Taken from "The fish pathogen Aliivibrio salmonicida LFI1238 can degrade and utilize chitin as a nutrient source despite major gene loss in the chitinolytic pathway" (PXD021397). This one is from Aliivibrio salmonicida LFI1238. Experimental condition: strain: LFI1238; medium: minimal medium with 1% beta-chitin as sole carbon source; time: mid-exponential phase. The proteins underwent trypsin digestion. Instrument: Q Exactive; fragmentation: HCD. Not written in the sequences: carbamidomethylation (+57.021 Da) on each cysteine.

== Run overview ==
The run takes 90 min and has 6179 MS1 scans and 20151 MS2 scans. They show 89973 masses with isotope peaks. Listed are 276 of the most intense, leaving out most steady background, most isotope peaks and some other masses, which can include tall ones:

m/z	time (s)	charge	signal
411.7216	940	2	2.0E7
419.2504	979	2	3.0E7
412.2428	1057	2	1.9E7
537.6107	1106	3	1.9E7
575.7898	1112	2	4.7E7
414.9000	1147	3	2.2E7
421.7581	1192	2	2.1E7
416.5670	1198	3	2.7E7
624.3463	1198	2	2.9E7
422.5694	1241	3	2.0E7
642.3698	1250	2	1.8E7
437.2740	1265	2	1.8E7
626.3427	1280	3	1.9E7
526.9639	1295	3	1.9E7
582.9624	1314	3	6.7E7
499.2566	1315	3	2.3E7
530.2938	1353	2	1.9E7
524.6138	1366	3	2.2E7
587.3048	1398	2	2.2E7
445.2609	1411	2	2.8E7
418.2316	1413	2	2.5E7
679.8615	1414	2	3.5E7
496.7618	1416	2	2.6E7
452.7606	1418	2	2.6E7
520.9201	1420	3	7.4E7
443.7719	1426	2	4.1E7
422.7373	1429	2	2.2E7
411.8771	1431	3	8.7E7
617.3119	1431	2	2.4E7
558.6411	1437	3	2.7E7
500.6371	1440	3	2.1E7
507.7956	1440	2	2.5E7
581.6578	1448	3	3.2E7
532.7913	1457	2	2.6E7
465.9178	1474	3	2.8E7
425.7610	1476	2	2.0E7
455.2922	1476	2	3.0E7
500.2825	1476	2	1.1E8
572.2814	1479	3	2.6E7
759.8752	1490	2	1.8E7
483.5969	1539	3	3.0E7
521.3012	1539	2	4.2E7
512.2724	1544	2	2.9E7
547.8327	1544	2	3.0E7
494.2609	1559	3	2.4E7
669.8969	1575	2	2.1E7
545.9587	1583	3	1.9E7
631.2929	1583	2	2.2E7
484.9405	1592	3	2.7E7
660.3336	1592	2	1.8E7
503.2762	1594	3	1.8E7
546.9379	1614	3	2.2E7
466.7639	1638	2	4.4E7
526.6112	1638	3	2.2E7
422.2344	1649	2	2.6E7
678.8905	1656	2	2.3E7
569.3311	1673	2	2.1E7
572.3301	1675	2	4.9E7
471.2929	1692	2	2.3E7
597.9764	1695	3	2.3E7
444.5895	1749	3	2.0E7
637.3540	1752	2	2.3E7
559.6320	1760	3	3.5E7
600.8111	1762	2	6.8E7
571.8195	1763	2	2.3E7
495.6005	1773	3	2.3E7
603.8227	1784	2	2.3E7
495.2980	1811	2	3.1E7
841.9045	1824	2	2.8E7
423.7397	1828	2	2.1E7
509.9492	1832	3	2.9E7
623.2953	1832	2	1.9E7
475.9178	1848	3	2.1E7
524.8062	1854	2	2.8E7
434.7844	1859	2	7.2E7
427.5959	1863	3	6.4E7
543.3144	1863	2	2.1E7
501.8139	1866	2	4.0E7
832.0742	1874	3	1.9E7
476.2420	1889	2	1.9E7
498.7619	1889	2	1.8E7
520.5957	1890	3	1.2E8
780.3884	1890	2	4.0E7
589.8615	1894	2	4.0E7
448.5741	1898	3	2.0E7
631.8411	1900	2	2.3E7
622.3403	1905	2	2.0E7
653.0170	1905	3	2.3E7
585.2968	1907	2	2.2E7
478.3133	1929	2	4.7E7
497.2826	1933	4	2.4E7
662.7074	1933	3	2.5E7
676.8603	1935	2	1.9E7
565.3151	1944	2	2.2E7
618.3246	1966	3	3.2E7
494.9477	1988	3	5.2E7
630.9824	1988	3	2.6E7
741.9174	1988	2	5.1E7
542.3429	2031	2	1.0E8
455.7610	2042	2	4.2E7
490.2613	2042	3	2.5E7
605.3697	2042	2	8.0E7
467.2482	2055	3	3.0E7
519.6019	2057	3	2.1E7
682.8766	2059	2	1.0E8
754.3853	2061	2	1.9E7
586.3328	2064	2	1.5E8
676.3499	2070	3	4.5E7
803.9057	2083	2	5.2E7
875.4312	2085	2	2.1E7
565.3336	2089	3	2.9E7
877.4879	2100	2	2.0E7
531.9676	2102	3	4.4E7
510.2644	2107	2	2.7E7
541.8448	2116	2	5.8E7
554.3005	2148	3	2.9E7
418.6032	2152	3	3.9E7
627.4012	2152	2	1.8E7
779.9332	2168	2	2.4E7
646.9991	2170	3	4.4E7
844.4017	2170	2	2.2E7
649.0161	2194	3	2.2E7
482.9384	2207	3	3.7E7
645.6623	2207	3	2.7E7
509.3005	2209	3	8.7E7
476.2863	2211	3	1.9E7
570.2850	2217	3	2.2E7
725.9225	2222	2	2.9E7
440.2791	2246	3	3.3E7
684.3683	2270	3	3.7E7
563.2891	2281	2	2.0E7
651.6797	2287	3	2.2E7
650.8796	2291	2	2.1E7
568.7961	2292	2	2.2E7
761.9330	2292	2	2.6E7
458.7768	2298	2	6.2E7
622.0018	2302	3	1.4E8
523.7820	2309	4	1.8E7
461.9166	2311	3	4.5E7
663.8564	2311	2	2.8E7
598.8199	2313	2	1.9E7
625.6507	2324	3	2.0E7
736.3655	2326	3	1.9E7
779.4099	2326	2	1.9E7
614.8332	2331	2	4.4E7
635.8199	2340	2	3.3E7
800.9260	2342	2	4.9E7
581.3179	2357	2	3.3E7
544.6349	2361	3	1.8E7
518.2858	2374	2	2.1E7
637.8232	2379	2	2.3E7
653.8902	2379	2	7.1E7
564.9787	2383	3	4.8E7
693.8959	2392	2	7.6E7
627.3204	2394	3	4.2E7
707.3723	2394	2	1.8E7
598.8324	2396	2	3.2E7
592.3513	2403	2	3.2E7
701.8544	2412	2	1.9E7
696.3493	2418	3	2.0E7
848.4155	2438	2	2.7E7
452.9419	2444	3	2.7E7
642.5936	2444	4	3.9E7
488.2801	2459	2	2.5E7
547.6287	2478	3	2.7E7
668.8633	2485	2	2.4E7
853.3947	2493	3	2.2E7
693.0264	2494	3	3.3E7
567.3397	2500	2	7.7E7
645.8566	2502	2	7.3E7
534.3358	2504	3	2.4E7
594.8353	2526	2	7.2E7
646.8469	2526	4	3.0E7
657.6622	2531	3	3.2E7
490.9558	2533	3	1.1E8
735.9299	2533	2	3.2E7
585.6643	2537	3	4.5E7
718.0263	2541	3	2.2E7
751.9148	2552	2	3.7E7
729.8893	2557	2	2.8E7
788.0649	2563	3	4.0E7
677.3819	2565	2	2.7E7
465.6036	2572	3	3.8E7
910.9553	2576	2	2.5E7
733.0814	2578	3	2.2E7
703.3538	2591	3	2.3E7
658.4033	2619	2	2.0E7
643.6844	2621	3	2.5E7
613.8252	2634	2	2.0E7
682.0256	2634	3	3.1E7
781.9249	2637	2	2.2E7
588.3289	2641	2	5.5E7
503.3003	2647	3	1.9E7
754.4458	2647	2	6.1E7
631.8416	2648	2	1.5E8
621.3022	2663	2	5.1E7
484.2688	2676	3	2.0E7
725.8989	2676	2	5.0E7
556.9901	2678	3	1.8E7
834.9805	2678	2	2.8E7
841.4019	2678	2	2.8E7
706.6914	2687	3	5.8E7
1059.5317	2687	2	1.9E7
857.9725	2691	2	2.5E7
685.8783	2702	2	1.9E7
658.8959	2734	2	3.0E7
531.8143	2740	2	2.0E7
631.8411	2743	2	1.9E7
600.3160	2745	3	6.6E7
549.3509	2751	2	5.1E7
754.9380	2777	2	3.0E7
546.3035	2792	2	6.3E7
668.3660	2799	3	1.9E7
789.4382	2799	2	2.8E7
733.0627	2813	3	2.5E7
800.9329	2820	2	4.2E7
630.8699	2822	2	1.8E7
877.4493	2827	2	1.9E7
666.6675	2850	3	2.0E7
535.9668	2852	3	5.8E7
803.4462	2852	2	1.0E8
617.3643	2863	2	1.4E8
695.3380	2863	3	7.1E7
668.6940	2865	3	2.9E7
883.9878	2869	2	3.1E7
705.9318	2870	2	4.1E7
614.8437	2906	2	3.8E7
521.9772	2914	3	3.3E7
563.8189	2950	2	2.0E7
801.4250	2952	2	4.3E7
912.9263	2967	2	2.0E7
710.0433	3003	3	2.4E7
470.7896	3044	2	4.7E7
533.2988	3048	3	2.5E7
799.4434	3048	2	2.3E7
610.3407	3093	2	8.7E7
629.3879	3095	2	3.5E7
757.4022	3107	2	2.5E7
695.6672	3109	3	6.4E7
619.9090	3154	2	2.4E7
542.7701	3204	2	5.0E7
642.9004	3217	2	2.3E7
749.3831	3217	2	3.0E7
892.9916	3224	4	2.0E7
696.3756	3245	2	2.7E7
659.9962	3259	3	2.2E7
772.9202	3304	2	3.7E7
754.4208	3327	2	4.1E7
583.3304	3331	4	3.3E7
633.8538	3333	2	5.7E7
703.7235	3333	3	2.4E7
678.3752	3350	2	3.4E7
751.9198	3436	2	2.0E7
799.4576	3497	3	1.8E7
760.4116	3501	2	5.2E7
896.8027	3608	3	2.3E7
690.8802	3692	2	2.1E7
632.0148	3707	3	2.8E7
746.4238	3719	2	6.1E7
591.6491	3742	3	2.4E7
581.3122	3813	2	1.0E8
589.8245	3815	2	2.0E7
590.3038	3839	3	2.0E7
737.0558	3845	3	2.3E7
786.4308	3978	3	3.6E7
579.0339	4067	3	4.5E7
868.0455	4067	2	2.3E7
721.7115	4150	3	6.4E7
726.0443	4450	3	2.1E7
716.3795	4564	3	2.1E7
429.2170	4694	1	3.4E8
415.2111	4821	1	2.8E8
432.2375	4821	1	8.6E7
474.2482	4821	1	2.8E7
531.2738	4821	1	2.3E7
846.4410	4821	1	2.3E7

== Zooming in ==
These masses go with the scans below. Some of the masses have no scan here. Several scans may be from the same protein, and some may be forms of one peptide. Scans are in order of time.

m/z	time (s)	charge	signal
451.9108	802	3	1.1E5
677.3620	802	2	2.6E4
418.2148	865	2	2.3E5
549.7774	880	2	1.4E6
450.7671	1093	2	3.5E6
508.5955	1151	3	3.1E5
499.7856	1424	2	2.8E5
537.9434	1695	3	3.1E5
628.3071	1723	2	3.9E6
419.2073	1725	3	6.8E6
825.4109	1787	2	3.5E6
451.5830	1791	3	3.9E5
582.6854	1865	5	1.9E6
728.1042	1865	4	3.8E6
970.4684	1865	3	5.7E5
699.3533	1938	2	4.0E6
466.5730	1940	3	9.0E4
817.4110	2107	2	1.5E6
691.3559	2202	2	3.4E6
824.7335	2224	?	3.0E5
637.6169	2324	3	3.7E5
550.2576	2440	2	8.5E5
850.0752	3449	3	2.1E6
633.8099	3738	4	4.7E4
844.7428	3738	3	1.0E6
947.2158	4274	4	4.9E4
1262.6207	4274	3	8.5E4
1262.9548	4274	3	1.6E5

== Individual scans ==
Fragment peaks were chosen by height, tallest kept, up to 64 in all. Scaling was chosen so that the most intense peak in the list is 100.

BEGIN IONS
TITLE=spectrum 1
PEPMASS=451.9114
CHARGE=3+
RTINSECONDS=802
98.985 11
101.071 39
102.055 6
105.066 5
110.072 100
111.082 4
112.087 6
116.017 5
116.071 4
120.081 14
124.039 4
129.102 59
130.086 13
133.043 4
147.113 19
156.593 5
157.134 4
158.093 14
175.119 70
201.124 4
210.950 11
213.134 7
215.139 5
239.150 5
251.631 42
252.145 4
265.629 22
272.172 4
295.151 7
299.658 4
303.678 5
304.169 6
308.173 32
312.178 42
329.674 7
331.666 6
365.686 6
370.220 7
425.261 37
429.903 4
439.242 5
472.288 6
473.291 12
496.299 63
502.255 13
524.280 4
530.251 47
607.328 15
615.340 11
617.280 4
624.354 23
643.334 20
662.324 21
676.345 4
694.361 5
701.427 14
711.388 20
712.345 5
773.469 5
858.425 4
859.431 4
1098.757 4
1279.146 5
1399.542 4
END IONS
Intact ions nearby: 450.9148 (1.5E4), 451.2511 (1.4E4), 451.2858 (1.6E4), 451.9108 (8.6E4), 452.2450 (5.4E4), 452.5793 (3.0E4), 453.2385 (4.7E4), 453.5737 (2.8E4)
Assignment: VRNCLSQAIHR (very strong)
Peak assignments: imm. Q (101.071), imm. H (110.072), imm. R-NH3 (112.087), b2-NH3 2+ (120.081), imm. C(cam) (133.043), y2 2+ (156.593), y1-NH3 (158.093), y1 (175.119), int. LS (201.124), y3 2+ (213.134), b2-NH3 (239.150), b4 2+ (265.629), y2-NH3 (295.151), y5-NH3 2+ (304.169), y2 (312.178), b6 2+ (365.686), b3 (370.220), y3 (425.261), y4 (496.299), a4 (502.255), b4 (530.251), y5-NH3 (607.328), a5 (615.340), y5 (624.354), b5 (643.334), y6-NH3 (694.361), y6 (711.388), b7 (858.425), b7 13C (859.431)

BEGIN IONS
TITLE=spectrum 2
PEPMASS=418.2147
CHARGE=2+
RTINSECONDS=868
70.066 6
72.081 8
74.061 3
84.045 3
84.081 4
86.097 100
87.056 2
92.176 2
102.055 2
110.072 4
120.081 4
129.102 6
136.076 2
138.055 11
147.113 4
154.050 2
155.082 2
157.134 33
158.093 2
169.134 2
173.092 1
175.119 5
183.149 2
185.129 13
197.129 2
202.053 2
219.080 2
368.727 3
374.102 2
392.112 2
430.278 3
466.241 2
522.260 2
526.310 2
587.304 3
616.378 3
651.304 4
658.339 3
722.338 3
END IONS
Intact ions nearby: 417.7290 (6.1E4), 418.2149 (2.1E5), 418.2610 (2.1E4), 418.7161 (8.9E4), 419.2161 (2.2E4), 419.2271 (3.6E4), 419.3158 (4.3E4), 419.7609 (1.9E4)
Assignment: LAEDM[+15.9949]LK (very strong)
Peak assignments: imm. E-H2O (84.045), imm. K-NH3 (84.081), imm. L/I (86.097), imm. E (102.055), y1-H2O (129.102), y1 (147.113), a2 (157.134), b2 (185.129), int. EDM[+15.9949]-H2O (374.102), int. EDM[+15.9949] (392.112), y4 (522.260), y5-CH4SO (587.304), y5 (651.304), y6-CH4SO (658.339), y6 (722.338)

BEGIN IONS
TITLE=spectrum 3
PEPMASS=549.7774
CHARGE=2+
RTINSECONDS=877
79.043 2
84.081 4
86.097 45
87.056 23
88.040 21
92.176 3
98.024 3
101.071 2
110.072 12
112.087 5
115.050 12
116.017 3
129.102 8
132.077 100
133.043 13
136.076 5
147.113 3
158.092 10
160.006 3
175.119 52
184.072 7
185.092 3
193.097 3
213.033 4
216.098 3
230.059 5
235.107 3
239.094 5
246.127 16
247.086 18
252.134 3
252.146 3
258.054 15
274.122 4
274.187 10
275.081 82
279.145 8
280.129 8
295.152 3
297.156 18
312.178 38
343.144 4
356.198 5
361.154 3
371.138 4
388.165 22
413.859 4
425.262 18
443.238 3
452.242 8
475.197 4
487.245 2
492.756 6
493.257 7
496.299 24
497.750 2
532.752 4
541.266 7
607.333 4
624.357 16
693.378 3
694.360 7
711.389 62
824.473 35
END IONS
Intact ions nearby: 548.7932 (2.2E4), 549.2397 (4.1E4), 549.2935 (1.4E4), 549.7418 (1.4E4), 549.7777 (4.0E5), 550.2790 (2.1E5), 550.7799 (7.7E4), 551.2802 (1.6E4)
Relative to scan 1, this peptide measures about 255.17 Da lighter. Recurring here: scan 1's y1, y2, y3, y4, y5 and y6. Moved by the same mass: that scan's b4 to 275.081 (b2 here), b5 to 388.165 (b3 here).
Assignment: NCLSQAIHR (very strong)
Peak assignments: imm. L/I (86.097), a1 (87.056), imm. Q (101.071), imm. H (110.072), imm. R-NH3 (112.087), imm. C(cam) (133.043), y1-NH3 (158.092), y1 (175.119), int. SQ (216.098), int. CL-CO (246.127), a2 (247.086), b2-NH3 (258.054), int. CL (274.122), b2 (275.081), y2-NH3 (295.152), y2 (312.178), int. CLS-H2O (343.144), y6 2+ (356.198), int. CLS (361.154), b3-NH3 (371.138), b3 (388.165), y3 (425.262), b4 (475.197), y8 2+ (492.756), y8 2+ 13C (493.257), y4 (496.299), precursor-NH3 2+ (541.266), y5-NH3 (607.333), y5 (624.357), y6-H2O (693.378), y6-NH3 (694.360), y6 (711.389), y7 (824.473)

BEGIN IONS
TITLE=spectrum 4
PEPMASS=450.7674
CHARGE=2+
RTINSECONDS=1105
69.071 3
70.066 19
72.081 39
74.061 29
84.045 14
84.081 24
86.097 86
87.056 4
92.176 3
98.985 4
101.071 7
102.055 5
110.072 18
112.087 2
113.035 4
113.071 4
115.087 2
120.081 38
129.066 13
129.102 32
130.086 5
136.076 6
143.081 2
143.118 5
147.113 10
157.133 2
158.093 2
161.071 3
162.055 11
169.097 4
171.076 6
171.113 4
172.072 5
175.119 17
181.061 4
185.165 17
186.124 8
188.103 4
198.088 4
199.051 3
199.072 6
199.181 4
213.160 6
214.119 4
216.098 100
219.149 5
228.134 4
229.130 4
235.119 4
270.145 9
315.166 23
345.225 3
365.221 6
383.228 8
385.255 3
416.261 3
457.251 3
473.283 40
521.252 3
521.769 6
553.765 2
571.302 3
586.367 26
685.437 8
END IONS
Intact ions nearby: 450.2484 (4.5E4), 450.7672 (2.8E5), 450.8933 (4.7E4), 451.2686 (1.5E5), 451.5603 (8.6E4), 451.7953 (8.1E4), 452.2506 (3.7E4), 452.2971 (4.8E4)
Assignment: TNVIGAVAR (very strong)
Peak assignments: imm. V (72.081), a1 (74.061), imm. L/I (86.097), imm. N (87.056), int. GA-CO (101.071), imm. R-NH3 (112.087), int. GA (129.066), int. IG-CO (143.118), y1-NH3 (158.093), int. IG (171.113), y1 (175.119), int. VI-CO (185.165), int. NV-CO (186.124), a2 (188.103), b2-H2O (198.088), b2-NH3 (199.072), int. VI (213.160), int. NV (214.119), b2 (216.098), int. GAV (228.134), y2-NH3 (229.130), b3 (315.166), y3 (345.225), y4 (416.261), y5 (473.283), y6 (586.367), y7 (685.437)

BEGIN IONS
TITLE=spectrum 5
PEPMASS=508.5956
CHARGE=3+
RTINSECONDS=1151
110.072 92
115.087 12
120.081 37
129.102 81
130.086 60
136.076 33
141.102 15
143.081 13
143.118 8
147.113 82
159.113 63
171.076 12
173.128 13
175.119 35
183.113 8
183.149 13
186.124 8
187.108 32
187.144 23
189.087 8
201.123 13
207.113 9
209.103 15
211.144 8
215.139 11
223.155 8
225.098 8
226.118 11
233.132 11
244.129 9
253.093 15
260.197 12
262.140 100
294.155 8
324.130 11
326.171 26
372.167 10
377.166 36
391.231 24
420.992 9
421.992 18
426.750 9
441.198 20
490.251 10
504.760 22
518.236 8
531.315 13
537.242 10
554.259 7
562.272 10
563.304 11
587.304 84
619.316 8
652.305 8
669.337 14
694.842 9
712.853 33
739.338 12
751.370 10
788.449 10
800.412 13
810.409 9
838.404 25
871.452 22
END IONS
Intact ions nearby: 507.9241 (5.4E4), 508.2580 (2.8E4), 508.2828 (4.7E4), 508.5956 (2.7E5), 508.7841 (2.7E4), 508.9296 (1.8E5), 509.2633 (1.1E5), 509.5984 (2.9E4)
Assignment: VSTLDHANVPLDDK (very strong)
Peak assignments: imm. H (110.072), y1-H2O (129.102), y1-NH3 (130.086), y1 (147.113), a2 (159.113), int. PL-CO (183.149), b2 (187.108), int. TL-CO (187.144), y3 2+ (189.087), int. HA (209.103), int. PL (211.144), int. TL (215.139), int. DH-CO (225.098), y2-H2O (244.129), int. DH (253.093), y2 (262.140), y5 2+ (294.155), int. DHA (324.130), int. PLD (326.171), y3 (377.166), int. PLDD (441.198), y4 (490.251), y9 2+ (504.760), y10 2+ (562.272), y5 (587.304), y12 2+ (669.337), y13 2+ (712.853), y7 (800.412), a8 (810.409), b8 (838.404), y8 (871.452)

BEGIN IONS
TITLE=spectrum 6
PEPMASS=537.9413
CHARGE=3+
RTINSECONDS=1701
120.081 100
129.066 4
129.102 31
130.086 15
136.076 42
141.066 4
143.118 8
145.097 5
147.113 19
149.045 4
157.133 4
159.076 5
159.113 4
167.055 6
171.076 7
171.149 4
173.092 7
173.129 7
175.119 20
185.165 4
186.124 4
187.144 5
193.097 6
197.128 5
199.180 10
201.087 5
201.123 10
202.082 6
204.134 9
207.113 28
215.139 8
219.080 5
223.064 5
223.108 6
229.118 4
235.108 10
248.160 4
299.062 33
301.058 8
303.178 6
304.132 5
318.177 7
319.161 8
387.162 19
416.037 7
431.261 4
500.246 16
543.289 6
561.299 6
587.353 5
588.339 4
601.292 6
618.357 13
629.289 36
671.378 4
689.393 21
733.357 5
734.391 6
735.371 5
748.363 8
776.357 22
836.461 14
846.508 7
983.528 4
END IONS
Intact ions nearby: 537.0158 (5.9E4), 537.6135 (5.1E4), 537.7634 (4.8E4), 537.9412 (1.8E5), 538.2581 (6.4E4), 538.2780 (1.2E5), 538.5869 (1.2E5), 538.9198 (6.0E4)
Assignment: RDDLEFFASRIDK (very strong)
Peak assignments: imm. F (120.081), y1-H2O (129.102), y1-NH3 (130.086), int. AS-H2O (141.066), y1 (147.113), int. AS (159.076), int. DL-CO (201.123), int. DL (229.118), b3 (387.162), b4 (500.246), a5 (601.292), y5 (618.357), b5 (629.289), y6-H2O (671.378), y6 (689.393), b12 2+ (733.357), a6 (748.363), b6 (776.357), y7 (836.461), y8 (983.528)

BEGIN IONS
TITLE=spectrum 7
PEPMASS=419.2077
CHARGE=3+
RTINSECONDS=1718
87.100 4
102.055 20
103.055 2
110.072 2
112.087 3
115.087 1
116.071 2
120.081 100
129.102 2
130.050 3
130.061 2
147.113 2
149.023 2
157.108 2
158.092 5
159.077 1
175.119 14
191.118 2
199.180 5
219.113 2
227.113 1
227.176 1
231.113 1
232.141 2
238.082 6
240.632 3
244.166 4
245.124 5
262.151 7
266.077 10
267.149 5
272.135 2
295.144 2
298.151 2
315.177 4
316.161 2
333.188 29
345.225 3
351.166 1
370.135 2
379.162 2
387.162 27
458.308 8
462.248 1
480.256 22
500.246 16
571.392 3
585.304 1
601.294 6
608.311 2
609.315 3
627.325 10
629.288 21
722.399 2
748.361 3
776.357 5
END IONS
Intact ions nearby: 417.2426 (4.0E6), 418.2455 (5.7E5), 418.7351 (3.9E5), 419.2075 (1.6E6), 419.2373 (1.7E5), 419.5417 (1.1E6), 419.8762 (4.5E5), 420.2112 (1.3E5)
Compared with scan 6, this peptide measures about 356.20 Da lighter. Recurring here: that scan's b3, b4, b5 and b6. Shifted by that mass: scan 6's y5 to 262.151 (y2 here), y6 to 333.188 (y3 here), y7 to 480.256 (y4 here), y8 to 627.325 (y5 here).
Assignment: RDDLEFFASR (very strong)
Peak assignments: imm. E (102.055), imm. R-NH3 (112.087), imm. F (120.081), y1-H2O (157.108), y1-NH3 (158.092), int. AS (159.077), y1 (175.119), int. FA-CO (191.118), int. FA (219.113), y4 2+ (240.632), y2-NH3 (245.124), y2 (262.151), int. FF-CO (267.149), b2 (272.135), int. FF (295.144), y3-H2O (315.177), y3-NH3 (316.161), y3 (333.188), b3-NH3 (370.135), b3 (387.162), y4-H2O (462.248), y4 (480.256), b4 (500.246), a5 (601.294), y5-H2O (609.315), y5 (627.325), b5 (629.288), a6 (748.361), b6 (776.357)

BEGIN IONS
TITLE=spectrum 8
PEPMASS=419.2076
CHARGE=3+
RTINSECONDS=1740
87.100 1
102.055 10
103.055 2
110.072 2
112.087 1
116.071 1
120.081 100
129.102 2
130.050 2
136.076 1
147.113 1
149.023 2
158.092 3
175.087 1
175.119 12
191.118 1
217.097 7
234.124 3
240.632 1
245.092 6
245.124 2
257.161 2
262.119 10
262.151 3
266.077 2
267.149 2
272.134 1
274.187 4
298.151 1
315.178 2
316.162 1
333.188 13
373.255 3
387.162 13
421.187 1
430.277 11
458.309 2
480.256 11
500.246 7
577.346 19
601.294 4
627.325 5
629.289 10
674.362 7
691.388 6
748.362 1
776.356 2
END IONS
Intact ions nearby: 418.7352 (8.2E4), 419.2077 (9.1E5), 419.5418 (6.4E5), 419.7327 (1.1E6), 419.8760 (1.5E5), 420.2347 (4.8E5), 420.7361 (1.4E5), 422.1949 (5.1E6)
Same precursor as scan 7 and at about the same time. Recurring here: scan 7's b5, b6, y1, y2, y3, y4, y4 2+ and y5.
Assignment: RDDLEFFASR (very strong)
Peak assignments: imm. E (102.055), imm. R-NH3 (112.087), imm. F (120.081), y1-NH3 (158.092), y1 (175.119), y4 2+ (240.632), y2-NH3 (245.124), y2 (262.151), b2 (272.134), y3-H2O (315.178), y3-NH3 (316.162), y3 (333.188), b3 (387.162), y4 (480.256), b4 (500.246), a5 (601.294), y5 (627.325), b5 (629.289), a6 (748.362), b6 (776.356)

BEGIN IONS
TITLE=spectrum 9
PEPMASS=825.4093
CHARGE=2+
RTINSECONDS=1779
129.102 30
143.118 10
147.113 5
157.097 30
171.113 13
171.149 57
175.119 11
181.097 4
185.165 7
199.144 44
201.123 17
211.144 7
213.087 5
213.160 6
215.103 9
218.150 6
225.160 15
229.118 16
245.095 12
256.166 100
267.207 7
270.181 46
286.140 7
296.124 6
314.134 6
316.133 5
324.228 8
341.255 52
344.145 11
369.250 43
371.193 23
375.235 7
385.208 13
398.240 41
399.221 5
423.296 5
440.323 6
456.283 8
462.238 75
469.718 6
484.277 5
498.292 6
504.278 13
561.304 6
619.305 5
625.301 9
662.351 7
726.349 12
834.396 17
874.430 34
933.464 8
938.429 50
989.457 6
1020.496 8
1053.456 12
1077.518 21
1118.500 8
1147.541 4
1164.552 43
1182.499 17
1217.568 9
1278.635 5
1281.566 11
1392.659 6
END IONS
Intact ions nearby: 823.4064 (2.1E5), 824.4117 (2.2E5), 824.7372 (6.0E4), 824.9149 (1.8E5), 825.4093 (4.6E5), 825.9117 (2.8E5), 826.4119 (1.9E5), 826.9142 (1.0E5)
Assignment: VVGLVEDPDTYPM[+15.9949]AK (very strong)
Peak assignments: y1-H2O (129.102), int. GL-CO (143.118), y1 (147.113), int. VG (157.097), int. GL (171.113), a2 (171.149), int. LV-CO (185.165), b2 (199.144), y2-NH3 (201.123), int. DP (213.087), int. LV (213.160), y2 (218.150), int. VE (229.118), int. PM[+15.9949] (245.095), b3 (256.166), int. VGL (270.181), int. PDT-H2O (296.124), int. PDT (314.134), int. PM[+15.9949]A (316.133), a4 (341.255), int. VED (344.145), b4 (369.250), y4-CH4SO (398.240), int. GLVE (399.221), y4 (462.238), y8 2+ (469.718), y5-CH4SO (561.304), y5 (625.301), y6-CH4SO (662.351), y6 (726.349), y8-CH4SO (874.430), y8 (938.429), y9-CH4SO (989.457), y9 (1053.456), y10-CH4SO (1118.500), y10 (1182.499), y11-CH4SO (1217.568), y11 (1281.566)

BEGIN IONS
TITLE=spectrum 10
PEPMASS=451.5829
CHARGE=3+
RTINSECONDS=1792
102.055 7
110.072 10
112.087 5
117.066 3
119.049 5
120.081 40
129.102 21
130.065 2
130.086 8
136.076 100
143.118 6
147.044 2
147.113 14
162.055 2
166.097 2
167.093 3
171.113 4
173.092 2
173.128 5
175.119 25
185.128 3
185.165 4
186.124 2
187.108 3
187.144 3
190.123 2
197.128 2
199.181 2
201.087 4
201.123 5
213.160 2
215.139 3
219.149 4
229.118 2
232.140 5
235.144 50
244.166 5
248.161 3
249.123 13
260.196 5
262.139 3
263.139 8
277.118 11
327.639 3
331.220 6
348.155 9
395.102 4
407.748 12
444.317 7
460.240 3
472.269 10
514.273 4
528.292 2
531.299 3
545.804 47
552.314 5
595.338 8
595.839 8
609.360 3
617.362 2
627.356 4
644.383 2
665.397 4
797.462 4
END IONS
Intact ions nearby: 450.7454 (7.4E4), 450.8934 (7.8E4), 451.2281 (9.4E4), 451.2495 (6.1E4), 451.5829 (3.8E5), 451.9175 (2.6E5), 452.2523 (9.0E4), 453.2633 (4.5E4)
Assignment: YVFEAVLAERR (very strong)
Peak assignments: imm. E (102.055), imm. R-NH3 (112.087), imm. F (120.081), imm. Y (136.076), int. AV-CO (143.118), int. AV (171.113), int. EA-CO (173.092), y1 (175.119), int. LA (185.128), int. VL-CO (185.165), int. EA (201.087), int. VL (213.160), a2 (235.144), int. FE-CO (249.123), b2 (263.139), int. FE (277.118), y2 (331.220), int. FEA (348.155), y7 2+ (407.748), y8 2+ (472.269), y4-NH3 (514.273), y4 (531.299), y9 2+ (545.804), y10 2+ (595.338), y10 2+ 13C (595.839), y5-NH3 (627.356), y5 (644.383), y7-NH3 (797.462)

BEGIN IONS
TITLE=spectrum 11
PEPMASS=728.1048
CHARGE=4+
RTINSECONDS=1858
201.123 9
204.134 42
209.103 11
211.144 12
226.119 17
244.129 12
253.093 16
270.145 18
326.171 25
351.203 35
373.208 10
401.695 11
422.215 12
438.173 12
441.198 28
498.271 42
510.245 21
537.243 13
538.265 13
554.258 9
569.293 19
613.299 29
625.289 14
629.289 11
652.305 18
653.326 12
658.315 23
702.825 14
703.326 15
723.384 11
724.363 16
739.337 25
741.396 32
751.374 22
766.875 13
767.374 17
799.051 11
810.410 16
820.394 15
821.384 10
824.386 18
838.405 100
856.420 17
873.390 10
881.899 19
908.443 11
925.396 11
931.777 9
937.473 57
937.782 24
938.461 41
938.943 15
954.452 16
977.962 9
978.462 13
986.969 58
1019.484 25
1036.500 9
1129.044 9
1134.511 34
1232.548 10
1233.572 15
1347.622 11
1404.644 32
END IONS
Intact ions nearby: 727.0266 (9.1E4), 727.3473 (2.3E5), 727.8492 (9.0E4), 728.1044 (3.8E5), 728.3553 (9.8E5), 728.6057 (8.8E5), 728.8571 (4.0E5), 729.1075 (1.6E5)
Against scan 5, the neutral mass is about 1385.63 Da heavier. Shared peaks include scan 5's b8. Shifted by that mass, divided by the ion's charge: scan 5's y3 2+ to 881.899 (y15 2+ here), y5 2+ to 986.969 (y17 2+ here).
Assignment: VSTLDHANVPLDDKGNVDYDKDFFGK (very strong)
Peak assignments: y2 (204.134), int. HA (209.103), int. PL (211.144), int. DK (244.129), int. DH (253.093), b3-H2O (270.145), int. PLD (326.171), y3 (351.203), int. HANV (422.215), int. DHAN (438.173), int. PLDD (441.198), y4 (498.271), y8 2+ (510.245), int. KDFF (538.265), int. PLDDK (569.293), y5 (613.299), b6 (653.326), y17 3+ (658.315), y12 2+ (702.825), y12 2+ 13C (703.326), y6-H2O (723.384), b7 (724.363), y6 (741.396), y13 2+ (766.875), y13 2+ 13C (767.374), a8 (810.410), b8-H2O (820.394), b8-NH3 (821.384), y14 2+ (824.386), b8 (838.405), y7 (856.420), y15-NH3 2+ (873.390), y15 2+ (881.899), y24 3+ (908.443), b9 (937.473), y17-H2O 2+ (977.962), y17-NH3 2+ (978.462), y17 2+ (986.969), y8 (1019.484), y18 2+ (1036.500), y20 2+ (1129.044), y9 (1134.511), y10 (1233.572), y11 (1347.622), y12 (1404.644)

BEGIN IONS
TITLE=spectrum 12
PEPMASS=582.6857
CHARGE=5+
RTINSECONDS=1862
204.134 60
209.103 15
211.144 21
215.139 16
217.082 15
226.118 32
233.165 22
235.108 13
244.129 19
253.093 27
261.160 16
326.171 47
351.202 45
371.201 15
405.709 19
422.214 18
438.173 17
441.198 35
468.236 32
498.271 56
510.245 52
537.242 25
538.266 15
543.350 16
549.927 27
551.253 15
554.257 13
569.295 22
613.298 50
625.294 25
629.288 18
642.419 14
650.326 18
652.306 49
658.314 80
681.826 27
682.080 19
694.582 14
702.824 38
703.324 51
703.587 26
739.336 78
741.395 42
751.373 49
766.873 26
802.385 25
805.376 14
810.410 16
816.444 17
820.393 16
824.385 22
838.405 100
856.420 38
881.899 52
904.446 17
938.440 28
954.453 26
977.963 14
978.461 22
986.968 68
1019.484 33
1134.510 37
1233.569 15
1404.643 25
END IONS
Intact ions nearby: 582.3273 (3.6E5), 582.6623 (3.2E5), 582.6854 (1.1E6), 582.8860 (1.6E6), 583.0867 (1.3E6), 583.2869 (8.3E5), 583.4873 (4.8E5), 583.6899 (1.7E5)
The same neutral mass as scan 11, in a different charge state and at about the same time. The peaks in common include scan 11's y10, y12, y12 2+, y13 2+, y14 2+, y15 2+, y17 2+ and y17 3+.
Assignment: VSTLDHANVPLDDKGNVDYDKDFFGK (very strong)
Peak assignments: y2 (204.134), int. HA (209.103), int. PL (211.144), int. TL (215.139), int. DK (244.129), int. DH (253.093), int. PLD (326.171), y3 (351.202), y6 2+ (371.201), int. HANV (422.214), int. DHAN (438.173), int. PLDD (441.198), y4 (498.271), y8 2+ (510.245), int. KDFF (538.266), y14 3+ (549.927), int. PLDDK (569.295), y5 (613.298), y17 3+ (658.314), y12 2+ (702.824), y12 2+ 13C (703.324), y6 (741.395), y13 2+ (766.873), a8 (810.410), b8-H2O (820.393), y14 2+ (824.385), b8 (838.405), y7 (856.420), y15 2+ (881.899), y16 2+ (938.440), y17-H2O 2+ (977.963), y17-NH3 2+ (978.461), y17 2+ (986.968), y8 (1019.484), y9 (1134.510), y10 (1233.569), y12 (1404.643)

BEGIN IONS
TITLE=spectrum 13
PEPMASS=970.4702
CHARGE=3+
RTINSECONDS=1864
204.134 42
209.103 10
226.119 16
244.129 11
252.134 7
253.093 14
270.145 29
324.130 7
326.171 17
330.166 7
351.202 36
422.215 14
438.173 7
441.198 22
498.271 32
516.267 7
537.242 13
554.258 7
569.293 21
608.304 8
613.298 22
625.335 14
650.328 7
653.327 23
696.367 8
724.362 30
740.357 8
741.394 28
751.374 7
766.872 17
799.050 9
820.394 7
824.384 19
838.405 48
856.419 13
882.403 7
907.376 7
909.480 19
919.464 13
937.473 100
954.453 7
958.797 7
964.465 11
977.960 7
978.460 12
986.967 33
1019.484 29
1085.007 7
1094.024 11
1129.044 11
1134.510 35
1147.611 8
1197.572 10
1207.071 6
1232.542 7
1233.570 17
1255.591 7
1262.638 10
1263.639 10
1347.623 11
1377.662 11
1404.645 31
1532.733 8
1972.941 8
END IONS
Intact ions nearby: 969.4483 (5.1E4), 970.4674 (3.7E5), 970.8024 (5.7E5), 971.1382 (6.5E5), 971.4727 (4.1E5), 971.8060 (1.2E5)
The same neutral mass as scan 11, in a different charge state and at about the same time. Shared peaks include scan 11's y9, y10, y11, y12, y13 2+, y14 2+, y17 2+ and y20 2+.
Assignment: VSTLDHANVPLDDKGNVDYDKDFFGK (very strong)
Peak assignments: y2 (204.134), int. HA (209.103), int. DK (244.129), int. DH (253.093), b3-H2O (270.145), int. DHA (324.130), int. PLD (326.171), int. TLD (330.166), y3 (351.202), int. HANV (422.215), int. DHAN (438.173), int. PLDD (441.198), y4 (498.271), b5 (516.267), int. PLDDK (569.293), y5 (613.298), a6 (625.335), b6 (653.327), a7 (696.367), b7 (724.362), y6 (741.394), y13 2+ (766.872), b8-H2O (820.394), y14 2+ (824.384), b8 (838.405), y7 (856.419), a9 (909.480), b9-H2O (919.464), b9 (937.473), precursor-H2O 3+ (964.465), y17-H2O 2+ (977.960), y17-NH3 2+ (978.460), y17 2+ (986.967), y8 (1019.484), b20 2+ (1085.007), y20 2+ (1129.044), y9 (1134.510), b11 (1147.611), y21 2+ (1197.572), y10 (1233.570), b12 (1262.638), b12 13C (1263.639), y11 (1347.623), b13 (1377.662), y12 (1404.645), y13 (1532.733), y17 (1972.941)

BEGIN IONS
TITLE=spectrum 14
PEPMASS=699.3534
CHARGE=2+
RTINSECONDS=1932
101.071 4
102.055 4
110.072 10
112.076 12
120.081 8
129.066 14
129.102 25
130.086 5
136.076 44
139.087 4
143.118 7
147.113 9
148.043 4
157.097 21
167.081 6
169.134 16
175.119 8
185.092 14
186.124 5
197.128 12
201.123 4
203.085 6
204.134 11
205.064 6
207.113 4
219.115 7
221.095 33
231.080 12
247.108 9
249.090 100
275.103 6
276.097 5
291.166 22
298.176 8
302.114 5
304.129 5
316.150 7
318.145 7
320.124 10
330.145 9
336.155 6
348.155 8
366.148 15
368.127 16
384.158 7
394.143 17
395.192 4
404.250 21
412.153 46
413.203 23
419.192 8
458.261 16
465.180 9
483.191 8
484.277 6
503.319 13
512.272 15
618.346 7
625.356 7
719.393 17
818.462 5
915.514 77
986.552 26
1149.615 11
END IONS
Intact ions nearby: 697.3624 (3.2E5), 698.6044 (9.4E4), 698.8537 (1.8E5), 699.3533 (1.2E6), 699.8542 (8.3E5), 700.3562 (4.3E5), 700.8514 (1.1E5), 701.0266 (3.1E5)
Assignment: M[+15.9949]TYAPVTDVLSGK (very strong)
Peak assignments: y1-H2O (129.102), y1-NH3 (130.086), imm. Y (136.076), y1 (147.113), int. PV-CO (169.134), b2-CH4SO (185.092), y2-H2O (186.124), int. PV (197.128), int. VT (201.123), y2 (204.134), a2 (221.095), b2-H2O (231.080), b2 (249.090), y3 (291.166), int. PVT (298.176), int. VTD (316.150), int. TYA-H2O (318.145), int. TYA (336.155), b3-CH4SO (348.155), a3 (384.158), b3-H2O (394.143), y4 (404.250), b3 (412.153), int. PVTD (413.203), b4-CH4SO (419.192), y9 2+ (458.261), b4-H2O (465.180), b4 (483.191), y5 (503.319), int. PVTDV (512.272), y6 (618.346), int. PVTDVL (625.356), y7 (719.393), y8 (818.462), y9 (915.514), y10 (986.552), y11 (1149.615)

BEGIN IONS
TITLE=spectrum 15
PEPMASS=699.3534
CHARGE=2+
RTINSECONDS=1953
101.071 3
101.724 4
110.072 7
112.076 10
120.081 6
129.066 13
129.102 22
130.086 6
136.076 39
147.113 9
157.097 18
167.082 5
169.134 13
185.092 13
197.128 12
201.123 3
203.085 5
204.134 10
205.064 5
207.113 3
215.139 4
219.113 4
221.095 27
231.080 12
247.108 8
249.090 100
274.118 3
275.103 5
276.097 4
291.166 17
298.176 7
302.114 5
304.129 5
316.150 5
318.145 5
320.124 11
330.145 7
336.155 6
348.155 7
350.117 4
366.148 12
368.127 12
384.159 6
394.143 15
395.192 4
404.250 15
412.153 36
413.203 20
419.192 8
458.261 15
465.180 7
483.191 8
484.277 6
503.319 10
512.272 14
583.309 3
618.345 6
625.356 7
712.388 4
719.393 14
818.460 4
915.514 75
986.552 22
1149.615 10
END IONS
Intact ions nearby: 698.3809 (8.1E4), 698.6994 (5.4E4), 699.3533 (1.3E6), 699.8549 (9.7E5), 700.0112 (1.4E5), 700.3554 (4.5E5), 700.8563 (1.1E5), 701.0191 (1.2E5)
Same precursor as scan 14 and at about the same time. Shared peaks include scan 14's y5, y6, y7, y8, y9, y9 2+, y10 and y11.
Assignment: M[+15.9949]TYAPVTDVLSGK (very strong)
Peak assignments: y1-H2O (129.102), y1-NH3 (130.086), imm. Y (136.076), y1 (147.113), int. PV-CO (169.134), b2-CH4SO (185.092), int. PV (197.128), int. VT (201.123), y2 (204.134), a2 (221.095), b2-H2O (231.080), b2 (249.090), y3 (291.166), int. PVT (298.176), int. VTD (316.150), int. TYA-H2O (318.145), int. TYA (336.155), b3-CH4SO (348.155), a3 (384.159), b3-H2O (394.143), y4 (404.250), b3 (412.153), int. PVTD (413.203), b4-CH4SO (419.192), y9 2+ (458.261), b4-H2O (465.180), b4 (483.191), y5 (503.319), int. PVTDV (512.272), y6 (618.345), int. PVTDVL (625.356), y7 (719.393), y8 (818.460), y9 (915.514), y10 (986.552), y11 (1149.615)

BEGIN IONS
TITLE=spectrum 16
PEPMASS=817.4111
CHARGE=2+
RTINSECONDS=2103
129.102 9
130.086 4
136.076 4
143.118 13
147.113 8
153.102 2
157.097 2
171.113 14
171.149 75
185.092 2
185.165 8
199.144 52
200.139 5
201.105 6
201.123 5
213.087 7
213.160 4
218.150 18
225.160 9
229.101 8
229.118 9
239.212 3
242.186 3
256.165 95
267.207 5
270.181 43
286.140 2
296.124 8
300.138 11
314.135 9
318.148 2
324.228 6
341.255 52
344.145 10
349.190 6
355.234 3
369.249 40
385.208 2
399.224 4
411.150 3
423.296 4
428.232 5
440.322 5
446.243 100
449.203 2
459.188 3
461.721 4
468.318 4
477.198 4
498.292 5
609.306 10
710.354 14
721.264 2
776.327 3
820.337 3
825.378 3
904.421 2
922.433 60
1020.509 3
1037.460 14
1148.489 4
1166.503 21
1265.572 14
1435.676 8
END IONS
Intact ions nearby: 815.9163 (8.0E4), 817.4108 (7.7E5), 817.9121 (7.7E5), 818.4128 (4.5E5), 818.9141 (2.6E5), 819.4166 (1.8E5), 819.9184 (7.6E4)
Against scan 9, the neutral mass is about 16.00 Da lighter. Shared peaks include that scan's b2, b3, b4, y1 and y2. Shifted by that mass, divided by the ion's charge: that scan's y4 to 446.243, y5 to 609.306, y6 to 710.354, y8 to 922.433, y8 2+ to 461.721.
Assignment: VVGLVEDPDTYPMAK (very strong)
Peak assignments: y1-H2O (129.102), y1-NH3 (130.086), imm. Y (136.076), int. GL-CO (143.118), y1 (147.113), int. VG (157.097), int. GL (171.113), a2 (171.149), int. DP-CO (185.092), int. LV-CO (185.165), b2 (199.144), y2-H2O (200.139), int. PM-CO (201.105), y2-NH3 (201.123), int. DP (213.087), int. LV (213.160), y2 (218.150), int. PM (229.101), int. VE (229.118), b3 (256.165), int. VGL (270.181), int. PDT-H2O (296.124), int. PMA (300.138), int. PDT (314.135), a4 (341.255), int. VED (344.145), y3 (349.190), b4 (369.249), int. GLVE (399.224), y4-H2O (428.232), a5 (440.322), y4 (446.243), y8 2+ (461.721), b5 (468.318), int. PDTY (477.198), y5 (609.306), y6 (710.354), y7 (825.378), y8-H2O (904.421), y8 (922.433), y9 (1037.460), y10-H2O (1148.489), y10 (1166.503), y11 (1265.572), y13 (1435.676)

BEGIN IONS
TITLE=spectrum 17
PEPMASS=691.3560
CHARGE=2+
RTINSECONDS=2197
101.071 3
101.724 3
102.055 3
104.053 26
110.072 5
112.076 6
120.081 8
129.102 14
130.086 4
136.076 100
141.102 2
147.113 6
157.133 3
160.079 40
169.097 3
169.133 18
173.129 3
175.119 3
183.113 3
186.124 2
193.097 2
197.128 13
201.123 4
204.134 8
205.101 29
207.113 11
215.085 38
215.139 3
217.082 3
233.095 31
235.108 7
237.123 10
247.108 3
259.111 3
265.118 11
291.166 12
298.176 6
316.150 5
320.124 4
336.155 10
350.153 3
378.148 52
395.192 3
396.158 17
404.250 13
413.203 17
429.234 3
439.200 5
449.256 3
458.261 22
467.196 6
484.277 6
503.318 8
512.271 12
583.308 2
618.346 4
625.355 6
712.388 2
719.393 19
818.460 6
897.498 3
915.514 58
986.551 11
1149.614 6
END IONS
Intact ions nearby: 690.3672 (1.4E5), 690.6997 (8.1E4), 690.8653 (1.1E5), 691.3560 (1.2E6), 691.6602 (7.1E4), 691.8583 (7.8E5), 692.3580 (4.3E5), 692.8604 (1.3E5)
Relative to scan 14, the neutral mass is about 15.99 Da lighter. The peaks in common include that scan's y5, y6, y7, y8, y9, y9 2+, y10 and y11. Moved by the same mass: scan 14's b2 to 233.095, b3 to 396.158, b4 to 467.196.
Assignment: MTYAPVTDVLSGK (very strong)
Peak assignments: imm. M (104.053), y1-H2O (129.102), y1-NH3 (130.086), imm. Y (136.076), int. AP-CO (141.102), y1 (147.113), int. AP (169.097), int. PV-CO (169.133), int. VT-CO (173.129), int. VT-H2O (183.113), y2-H2O (186.124), int. PV (197.128), int. VT (201.123), y2 (204.134), a2 (205.101), int. YA-CO (207.113), b2-H2O (215.085), int. TD (217.082), b2 (233.095), int. YA (235.108), int. TY-CO (237.123), int. TY-H2O (247.108), int. TY (265.118), y3 (291.166), int. PVT (298.176), int. VTD (316.150), int. TYA (336.155), b3-H2O (378.148), b3 (396.158), y4 (404.250), int. PVTD (413.203), int. TDVL (429.234), a4 (439.200), y9-H2O 2+ (449.256), y9 2+ (458.261), b4 (467.196), y5 (503.318), int. PVTDV (512.271), y6 (618.346), int. PVTDVL (625.355), y7 (719.393), y8 (818.460), y9-H2O (897.498), y9 (915.514), y10 (986.551), y11 (1149.614)

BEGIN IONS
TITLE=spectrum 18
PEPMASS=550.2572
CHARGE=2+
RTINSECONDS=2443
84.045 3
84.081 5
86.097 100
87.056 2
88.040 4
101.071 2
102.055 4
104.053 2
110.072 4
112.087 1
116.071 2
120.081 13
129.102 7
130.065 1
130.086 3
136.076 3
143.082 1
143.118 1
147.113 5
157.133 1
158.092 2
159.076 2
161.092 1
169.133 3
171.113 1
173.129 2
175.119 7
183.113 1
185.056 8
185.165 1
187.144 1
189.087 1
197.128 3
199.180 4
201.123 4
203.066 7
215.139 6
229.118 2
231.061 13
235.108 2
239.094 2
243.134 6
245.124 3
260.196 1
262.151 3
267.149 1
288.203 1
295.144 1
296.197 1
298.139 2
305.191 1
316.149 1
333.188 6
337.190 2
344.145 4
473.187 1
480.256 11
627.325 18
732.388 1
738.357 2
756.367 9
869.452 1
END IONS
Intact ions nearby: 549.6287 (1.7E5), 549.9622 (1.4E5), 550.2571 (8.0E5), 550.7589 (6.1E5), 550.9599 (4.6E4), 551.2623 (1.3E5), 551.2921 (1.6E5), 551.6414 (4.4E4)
Compared with scan 8, the neutral mass is about 156.10 Da lighter. Shared peaks include that scan's y1, y2, y3, y4 and y5. Shifted by that mass: scan 8's b3 to 231.061 (b2 here), b4 to 344.145 (b3 here), b5 to 473.187 (b4 here).
Assignment: DDLEFFASR (very strong)
Peak assignments: imm. E-H2O (84.045), imm. L/I (86.097), a1 (88.040), imm. E (102.055), imm. R-NH3 (112.087), imm. F (120.081), y1-NH3 (158.092), int. AS (159.076), y1 (175.119), int. DL-CO (201.123), a2 (203.066), int. LE-CO (215.139), int. DL (229.118), b2 (231.061), int. LE (243.134), y2-NH3 (245.124), y2 (262.151), int. FF-CO (267.149), int. FF (295.144), a3 (316.149), y3 (333.188), b3 (344.145), b4 (473.187), y4 (480.256), y5 (627.325), y6-H2O (738.357), y6 (756.367), y7 (869.452)

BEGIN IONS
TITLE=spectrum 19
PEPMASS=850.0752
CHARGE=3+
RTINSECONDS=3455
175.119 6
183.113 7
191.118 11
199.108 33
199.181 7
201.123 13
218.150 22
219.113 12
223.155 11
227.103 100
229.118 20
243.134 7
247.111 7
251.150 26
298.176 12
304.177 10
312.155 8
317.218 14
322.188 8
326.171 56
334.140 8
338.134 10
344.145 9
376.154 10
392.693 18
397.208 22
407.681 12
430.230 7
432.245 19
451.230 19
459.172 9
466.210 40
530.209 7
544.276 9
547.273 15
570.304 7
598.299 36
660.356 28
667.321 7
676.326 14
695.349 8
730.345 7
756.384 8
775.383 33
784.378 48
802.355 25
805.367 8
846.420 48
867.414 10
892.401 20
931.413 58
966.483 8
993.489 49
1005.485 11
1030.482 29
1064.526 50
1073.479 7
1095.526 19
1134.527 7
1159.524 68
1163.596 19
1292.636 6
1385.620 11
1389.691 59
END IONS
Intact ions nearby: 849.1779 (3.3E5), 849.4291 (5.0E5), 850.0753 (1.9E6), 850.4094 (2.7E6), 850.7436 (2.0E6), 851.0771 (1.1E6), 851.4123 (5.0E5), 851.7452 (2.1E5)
Assignment: HLAEFWM[+15.9949]VEPEVAFADLDDVAK (very strong)
Peak assignments: int. AF-CO (191.118), int. EP-CO (199.108), y2-NH3 (201.123), y2 (218.150), int. AF (219.113), a2 (223.155), int. EP (227.103), int. VE (229.118), int. M[+15.9949]V (247.111), b2 (251.150), b3-H2O (304.177), y3 (317.218), b3 (322.188), int. VEP (326.171), int. FAD (334.140), int. DLD (344.145), int. M[+15.9949]VE (376.154), b6 2+ (392.693), int. PEVA (397.208), y4 (432.245), b4 (451.230), int. DLDD (459.172), b7 2+ (466.210), int. PEVAF (544.276), y5 (547.273), a5 (570.304), b5 (598.299), y6 (660.356), y13 2+ (695.349), a6 (756.384), y7 (775.383), b6 (784.378), y8 (846.420), b7-CH4SO (867.414), b7 (931.413), b8-CH4SO (966.483), y9 (993.489), b8 (1030.482), y10 (1064.526), b9-CH4SO (1095.526), b9 (1159.524), y11 (1163.596), y12 (1292.636), b11 (1385.620), y13 (1389.691)

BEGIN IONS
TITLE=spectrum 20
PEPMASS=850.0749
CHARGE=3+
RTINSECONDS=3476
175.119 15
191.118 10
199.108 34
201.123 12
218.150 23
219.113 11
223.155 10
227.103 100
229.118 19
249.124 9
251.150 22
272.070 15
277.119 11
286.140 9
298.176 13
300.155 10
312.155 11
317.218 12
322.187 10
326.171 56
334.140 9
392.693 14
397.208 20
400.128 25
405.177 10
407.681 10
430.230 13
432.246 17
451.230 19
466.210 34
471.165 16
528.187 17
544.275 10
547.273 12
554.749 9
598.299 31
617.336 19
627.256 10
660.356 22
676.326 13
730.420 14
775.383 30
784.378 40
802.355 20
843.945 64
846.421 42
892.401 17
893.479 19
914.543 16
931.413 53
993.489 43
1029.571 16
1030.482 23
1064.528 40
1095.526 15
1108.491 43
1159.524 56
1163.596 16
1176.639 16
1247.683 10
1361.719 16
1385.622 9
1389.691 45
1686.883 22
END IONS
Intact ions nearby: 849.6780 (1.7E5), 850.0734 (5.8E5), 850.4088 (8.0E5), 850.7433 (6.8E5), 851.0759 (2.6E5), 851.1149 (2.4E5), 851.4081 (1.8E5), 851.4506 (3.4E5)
The same precursor as scan 19 and at about the same time. Shared peaks include scan 19's y5, y6, y7, y8, y9, y10, y11 and y13.
Assignment: HLAEFWM[+15.9949]VEPEVAFADLDDVAK (very strong)
Peak assignments: int. AF-CO (191.118), int. EP-CO (199.108), y2-NH3 (201.123), y2 (218.150), int. AF (219.113), a2 (223.155), int. EP (227.103), int. VE (229.118), int. EF-CO (249.124), b2 (251.150), int. EF (277.119), int. DVA (286.140), int. EVA (300.155), y3 (317.218), b3 (322.187), int. VEP (326.171), int. FAD (334.140), b6 2+ (392.693), int. PEVA (397.208), int. AFAD (405.177), y4 (432.246), b4 (451.230), b7 2+ (466.210), int. PEVAF (544.275), y5 (547.273), b5 (598.299), y6 (660.356), y7 (775.383), b6 (784.378), y8 (846.421), b7 (931.413), y9 (993.489), b8 (1030.482), y10 (1064.528), b9-CH4SO (1095.526), b9 (1159.524), y11 (1163.596), b11 (1385.622), y13 (1389.691)

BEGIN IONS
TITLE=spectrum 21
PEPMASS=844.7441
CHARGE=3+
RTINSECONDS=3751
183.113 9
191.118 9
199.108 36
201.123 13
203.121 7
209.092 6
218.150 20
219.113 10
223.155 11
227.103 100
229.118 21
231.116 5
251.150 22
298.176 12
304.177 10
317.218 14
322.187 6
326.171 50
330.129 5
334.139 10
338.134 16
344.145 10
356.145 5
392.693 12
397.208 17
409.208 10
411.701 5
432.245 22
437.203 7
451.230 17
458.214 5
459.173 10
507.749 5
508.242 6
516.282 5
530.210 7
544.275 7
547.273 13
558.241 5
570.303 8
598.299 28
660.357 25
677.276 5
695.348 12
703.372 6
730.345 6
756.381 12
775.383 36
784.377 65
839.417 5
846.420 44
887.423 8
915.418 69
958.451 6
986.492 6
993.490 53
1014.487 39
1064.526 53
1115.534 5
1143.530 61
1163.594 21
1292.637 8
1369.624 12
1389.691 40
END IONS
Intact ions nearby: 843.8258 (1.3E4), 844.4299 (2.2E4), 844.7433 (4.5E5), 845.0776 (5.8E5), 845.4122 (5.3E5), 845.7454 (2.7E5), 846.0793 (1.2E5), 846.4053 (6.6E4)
Against scan 20, this peptide measures about 15.99 Da lighter. The peaks in common include scan 20's y5, y6, y7, y8, y9, y10, y11 and y13. Shifted by that mass, divided by the ion's charge: that scan's b7 to 915.418, b7 2+ to 458.214, b8 to 1014.487, b9 to 1143.530, b11 to 1369.624.
Assignment: HLAEFWMVEPEVAFADLDDVAK (very strong)
Peak assignments: int. AF-CO (191.118), int. EP-CO (199.108), y2-NH3 (201.123), int. MV-CO (203.121), int. EP-H2O (209.092), y2 (218.150), int. AF (219.113), a2 (223.155), int. EP (227.103), int. VE (229.118), int. MV (231.116), b2 (251.150), b3-H2O (304.177), y3 (317.218), b3 (322.187), int. VEP (326.171), int. DDV (330.129), int. FAD (334.139), int. EPE-H2O (338.134), int. DLD (344.145), int. EPE (356.145), b6 2+ (392.693), int. PEVA (397.208), y4 (432.245), b4 (451.230), b7 2+ (458.214), int. DLDD (459.173), b8 2+ (507.749), int. PEVAF (544.275), y5 (547.273), a5 (570.303), b5 (598.299), y6 (660.357), y13 2+ (695.348), a6 (756.381), y7 (775.383), b6 (784.377), y8 (846.420), a7 (887.423), b7 (915.418), a8 (986.492), y9 (993.490), b8 (1014.487), y10 (1064.526), a9 (1115.534), b9 (1143.530), y11 (1163.594), y12 (1292.637), b11 (1369.624), y13 (1389.691)

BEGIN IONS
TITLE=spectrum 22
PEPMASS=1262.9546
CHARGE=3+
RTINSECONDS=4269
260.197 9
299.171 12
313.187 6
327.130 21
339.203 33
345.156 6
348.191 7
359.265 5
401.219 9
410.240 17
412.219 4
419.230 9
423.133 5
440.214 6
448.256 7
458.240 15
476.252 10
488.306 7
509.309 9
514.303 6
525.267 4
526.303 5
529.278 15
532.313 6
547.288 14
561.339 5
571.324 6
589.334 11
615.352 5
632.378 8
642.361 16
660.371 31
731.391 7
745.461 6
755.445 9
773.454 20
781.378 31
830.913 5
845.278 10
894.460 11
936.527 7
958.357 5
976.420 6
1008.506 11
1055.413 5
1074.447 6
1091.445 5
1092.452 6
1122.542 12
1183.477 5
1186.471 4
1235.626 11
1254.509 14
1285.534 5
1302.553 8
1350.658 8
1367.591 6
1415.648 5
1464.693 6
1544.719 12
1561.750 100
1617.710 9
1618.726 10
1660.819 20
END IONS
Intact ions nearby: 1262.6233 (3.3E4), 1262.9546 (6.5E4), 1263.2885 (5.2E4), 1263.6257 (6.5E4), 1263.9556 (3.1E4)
Assignment: AGISFLAIYDGSCFDPIQAVVPNDLNNYNEEVLK picked at isotope +1 (very strong)
Peak assignments: y2 (260.197), int. QAV (299.171), int. IQA (313.187), int. PND (327.130), int. PIQ (339.203), int. ISF (348.191), y3 (359.265), int. PIQA (410.240), int. SFLA (419.230), int. CFD (423.133), int. PNDL (440.214), a5 (448.256), b5-H2O (458.240), b5 (476.252), y4 (488.306), int. PIQAV (509.309), a6 (561.339), b6-H2O (571.324), b6 (589.334), a7 (632.378), b7-H2O (642.361), b7 (660.371), y6 (731.391), a8 (745.461), b8-H2O (755.445), b8 (773.454), y13 2+ (781.378), y14 2+ (830.913), y7 (894.460), b9 (936.527), y8 (1008.506), y9 (1122.542), y10 (1235.626), y11 (1350.658), y12 (1464.693), y13-NH3 (1544.719), y13 (1561.750), b15 (1617.710), b15 13C (1618.726), y14 (1660.819)

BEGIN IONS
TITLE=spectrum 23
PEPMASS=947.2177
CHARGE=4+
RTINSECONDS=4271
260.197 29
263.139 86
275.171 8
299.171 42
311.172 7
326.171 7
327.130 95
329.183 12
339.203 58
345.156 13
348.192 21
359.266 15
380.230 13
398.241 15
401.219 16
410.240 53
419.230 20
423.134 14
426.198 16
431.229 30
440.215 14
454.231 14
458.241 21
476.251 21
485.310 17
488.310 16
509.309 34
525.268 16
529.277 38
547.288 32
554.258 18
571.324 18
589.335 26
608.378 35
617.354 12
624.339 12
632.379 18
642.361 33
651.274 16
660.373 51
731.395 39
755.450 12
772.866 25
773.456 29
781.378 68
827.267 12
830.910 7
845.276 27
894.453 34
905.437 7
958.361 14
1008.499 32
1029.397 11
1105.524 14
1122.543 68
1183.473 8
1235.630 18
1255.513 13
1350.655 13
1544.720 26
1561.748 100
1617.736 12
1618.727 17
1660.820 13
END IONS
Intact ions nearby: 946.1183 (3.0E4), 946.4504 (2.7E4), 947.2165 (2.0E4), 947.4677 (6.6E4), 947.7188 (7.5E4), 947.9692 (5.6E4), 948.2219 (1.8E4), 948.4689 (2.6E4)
Assignment: AGISFLAIYDGSCFDPIQAVVPNDLNNYNEEVLK (very strong)
Peak assignments: y2 (260.197), int. QAV (299.171), b4-H2O (311.172), int. DPI (326.171), int. PND (327.130), b4 (329.183), int. PIQ (339.203), int. ISF (348.192), y3 (359.266), int. QAVV (398.241), int. PIQA (410.240), int. SFLA (419.230), int. CFD (423.134), int. VPND (426.198), int. PNDL (440.215), int. DPIQ (454.231), b5-H2O (458.241), b5 (476.251), y4 (488.310), int. PIQAV (509.309), int. PNDLN (554.258), b6-H2O (571.324), b6 (589.335), int. PIQAVV (608.378), y5 (617.354), a7 (632.379), b7-H2O (642.361), b7 (660.373), y6 (731.395), b8-H2O (755.450), y13-NH3 2+ (772.866), b8 (773.456), y13 2+ (781.378), y14 2+ (830.910), y7 (894.453), y8 (1008.499), y9-NH3 (1105.524), y9 (1122.543), y10 (1235.630), y11 (1350.655), y13-NH3 (1544.720), y13 (1561.748), b15 (1617.736), b15 13C (1618.727), y14 (1660.820)

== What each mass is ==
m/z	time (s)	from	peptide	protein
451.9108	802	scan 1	VRNCLSQAIHR	asnS
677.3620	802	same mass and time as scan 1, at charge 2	VRNCLSQAIHR	asnS
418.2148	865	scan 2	LAEDM[+15.9949]LK	asnS
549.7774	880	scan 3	NCLSQAIHR	asnS
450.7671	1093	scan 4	TNVIGAVAR	asnS
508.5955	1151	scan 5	VSTLDHANVPLDDK	asnS
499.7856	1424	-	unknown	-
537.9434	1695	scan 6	RDDLEFFASRIDK	asnS
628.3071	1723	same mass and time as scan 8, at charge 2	RDDLEFFASR	asnS
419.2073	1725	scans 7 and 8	RDDLEFFASR	asnS
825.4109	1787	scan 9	VVGLVEDPDTYPM[+15.9949]AK	asnS
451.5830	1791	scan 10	YVFEAVLAERR	asnS
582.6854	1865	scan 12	VSTLDHANVPLDDKGNVDYDKDFFGK	asnS
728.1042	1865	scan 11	VSTLDHANVPLDDKGNVDYDKDFFGK	asnS
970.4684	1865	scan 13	VSTLDHANVPLDDKGNVDYDKDFFGK	asnS
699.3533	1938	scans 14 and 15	M[+15.9949]TYAPVTDVLSGK	asnS
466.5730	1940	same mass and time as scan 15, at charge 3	M[+15.9949]TYAPVTDVLSGK	asnS
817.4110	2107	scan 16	VVGLVEDPDTYPMAK	asnS
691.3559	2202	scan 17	MTYAPVTDVLSGK	asnS
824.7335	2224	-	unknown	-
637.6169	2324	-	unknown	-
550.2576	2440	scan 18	DDLEFFASR	asnS
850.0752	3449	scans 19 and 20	HLAEFWM[+15.9949]VEPEVAFADLDDVAK	asnS
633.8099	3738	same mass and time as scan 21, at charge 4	HLAEFWMVEPEVAFADLDDVAK	asnS
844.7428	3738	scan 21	HLAEFWMVEPEVAFADLDDVAK	asnS
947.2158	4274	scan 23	AGISFLAIYDGSCFDPIQAVVPNDLNNYNEEVLK	asnS
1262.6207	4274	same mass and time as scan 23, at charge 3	AGISFLAIYDGSCFDPIQAVVPNDLNNYNEEVLK	asnS
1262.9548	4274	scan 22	AGISFLAIYDGSCFDPIQAVVPNDLNNYNEEVLK picked at isotope +1	asnS

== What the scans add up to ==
- Scans 1, 2, 3, 4, 5, 6, 7, 8, 9, 10, 11, 12, 13, 14, 15, 16, 17, 18, 19, 20, 21, 22 and 23: 14 peptides of Asparagine--tRNA ligase (asnS, B6EKD0). These scans cover residues 1-13, 34-67, 99-113, 131-150, 179-204 and 243-294 of its 466 residues.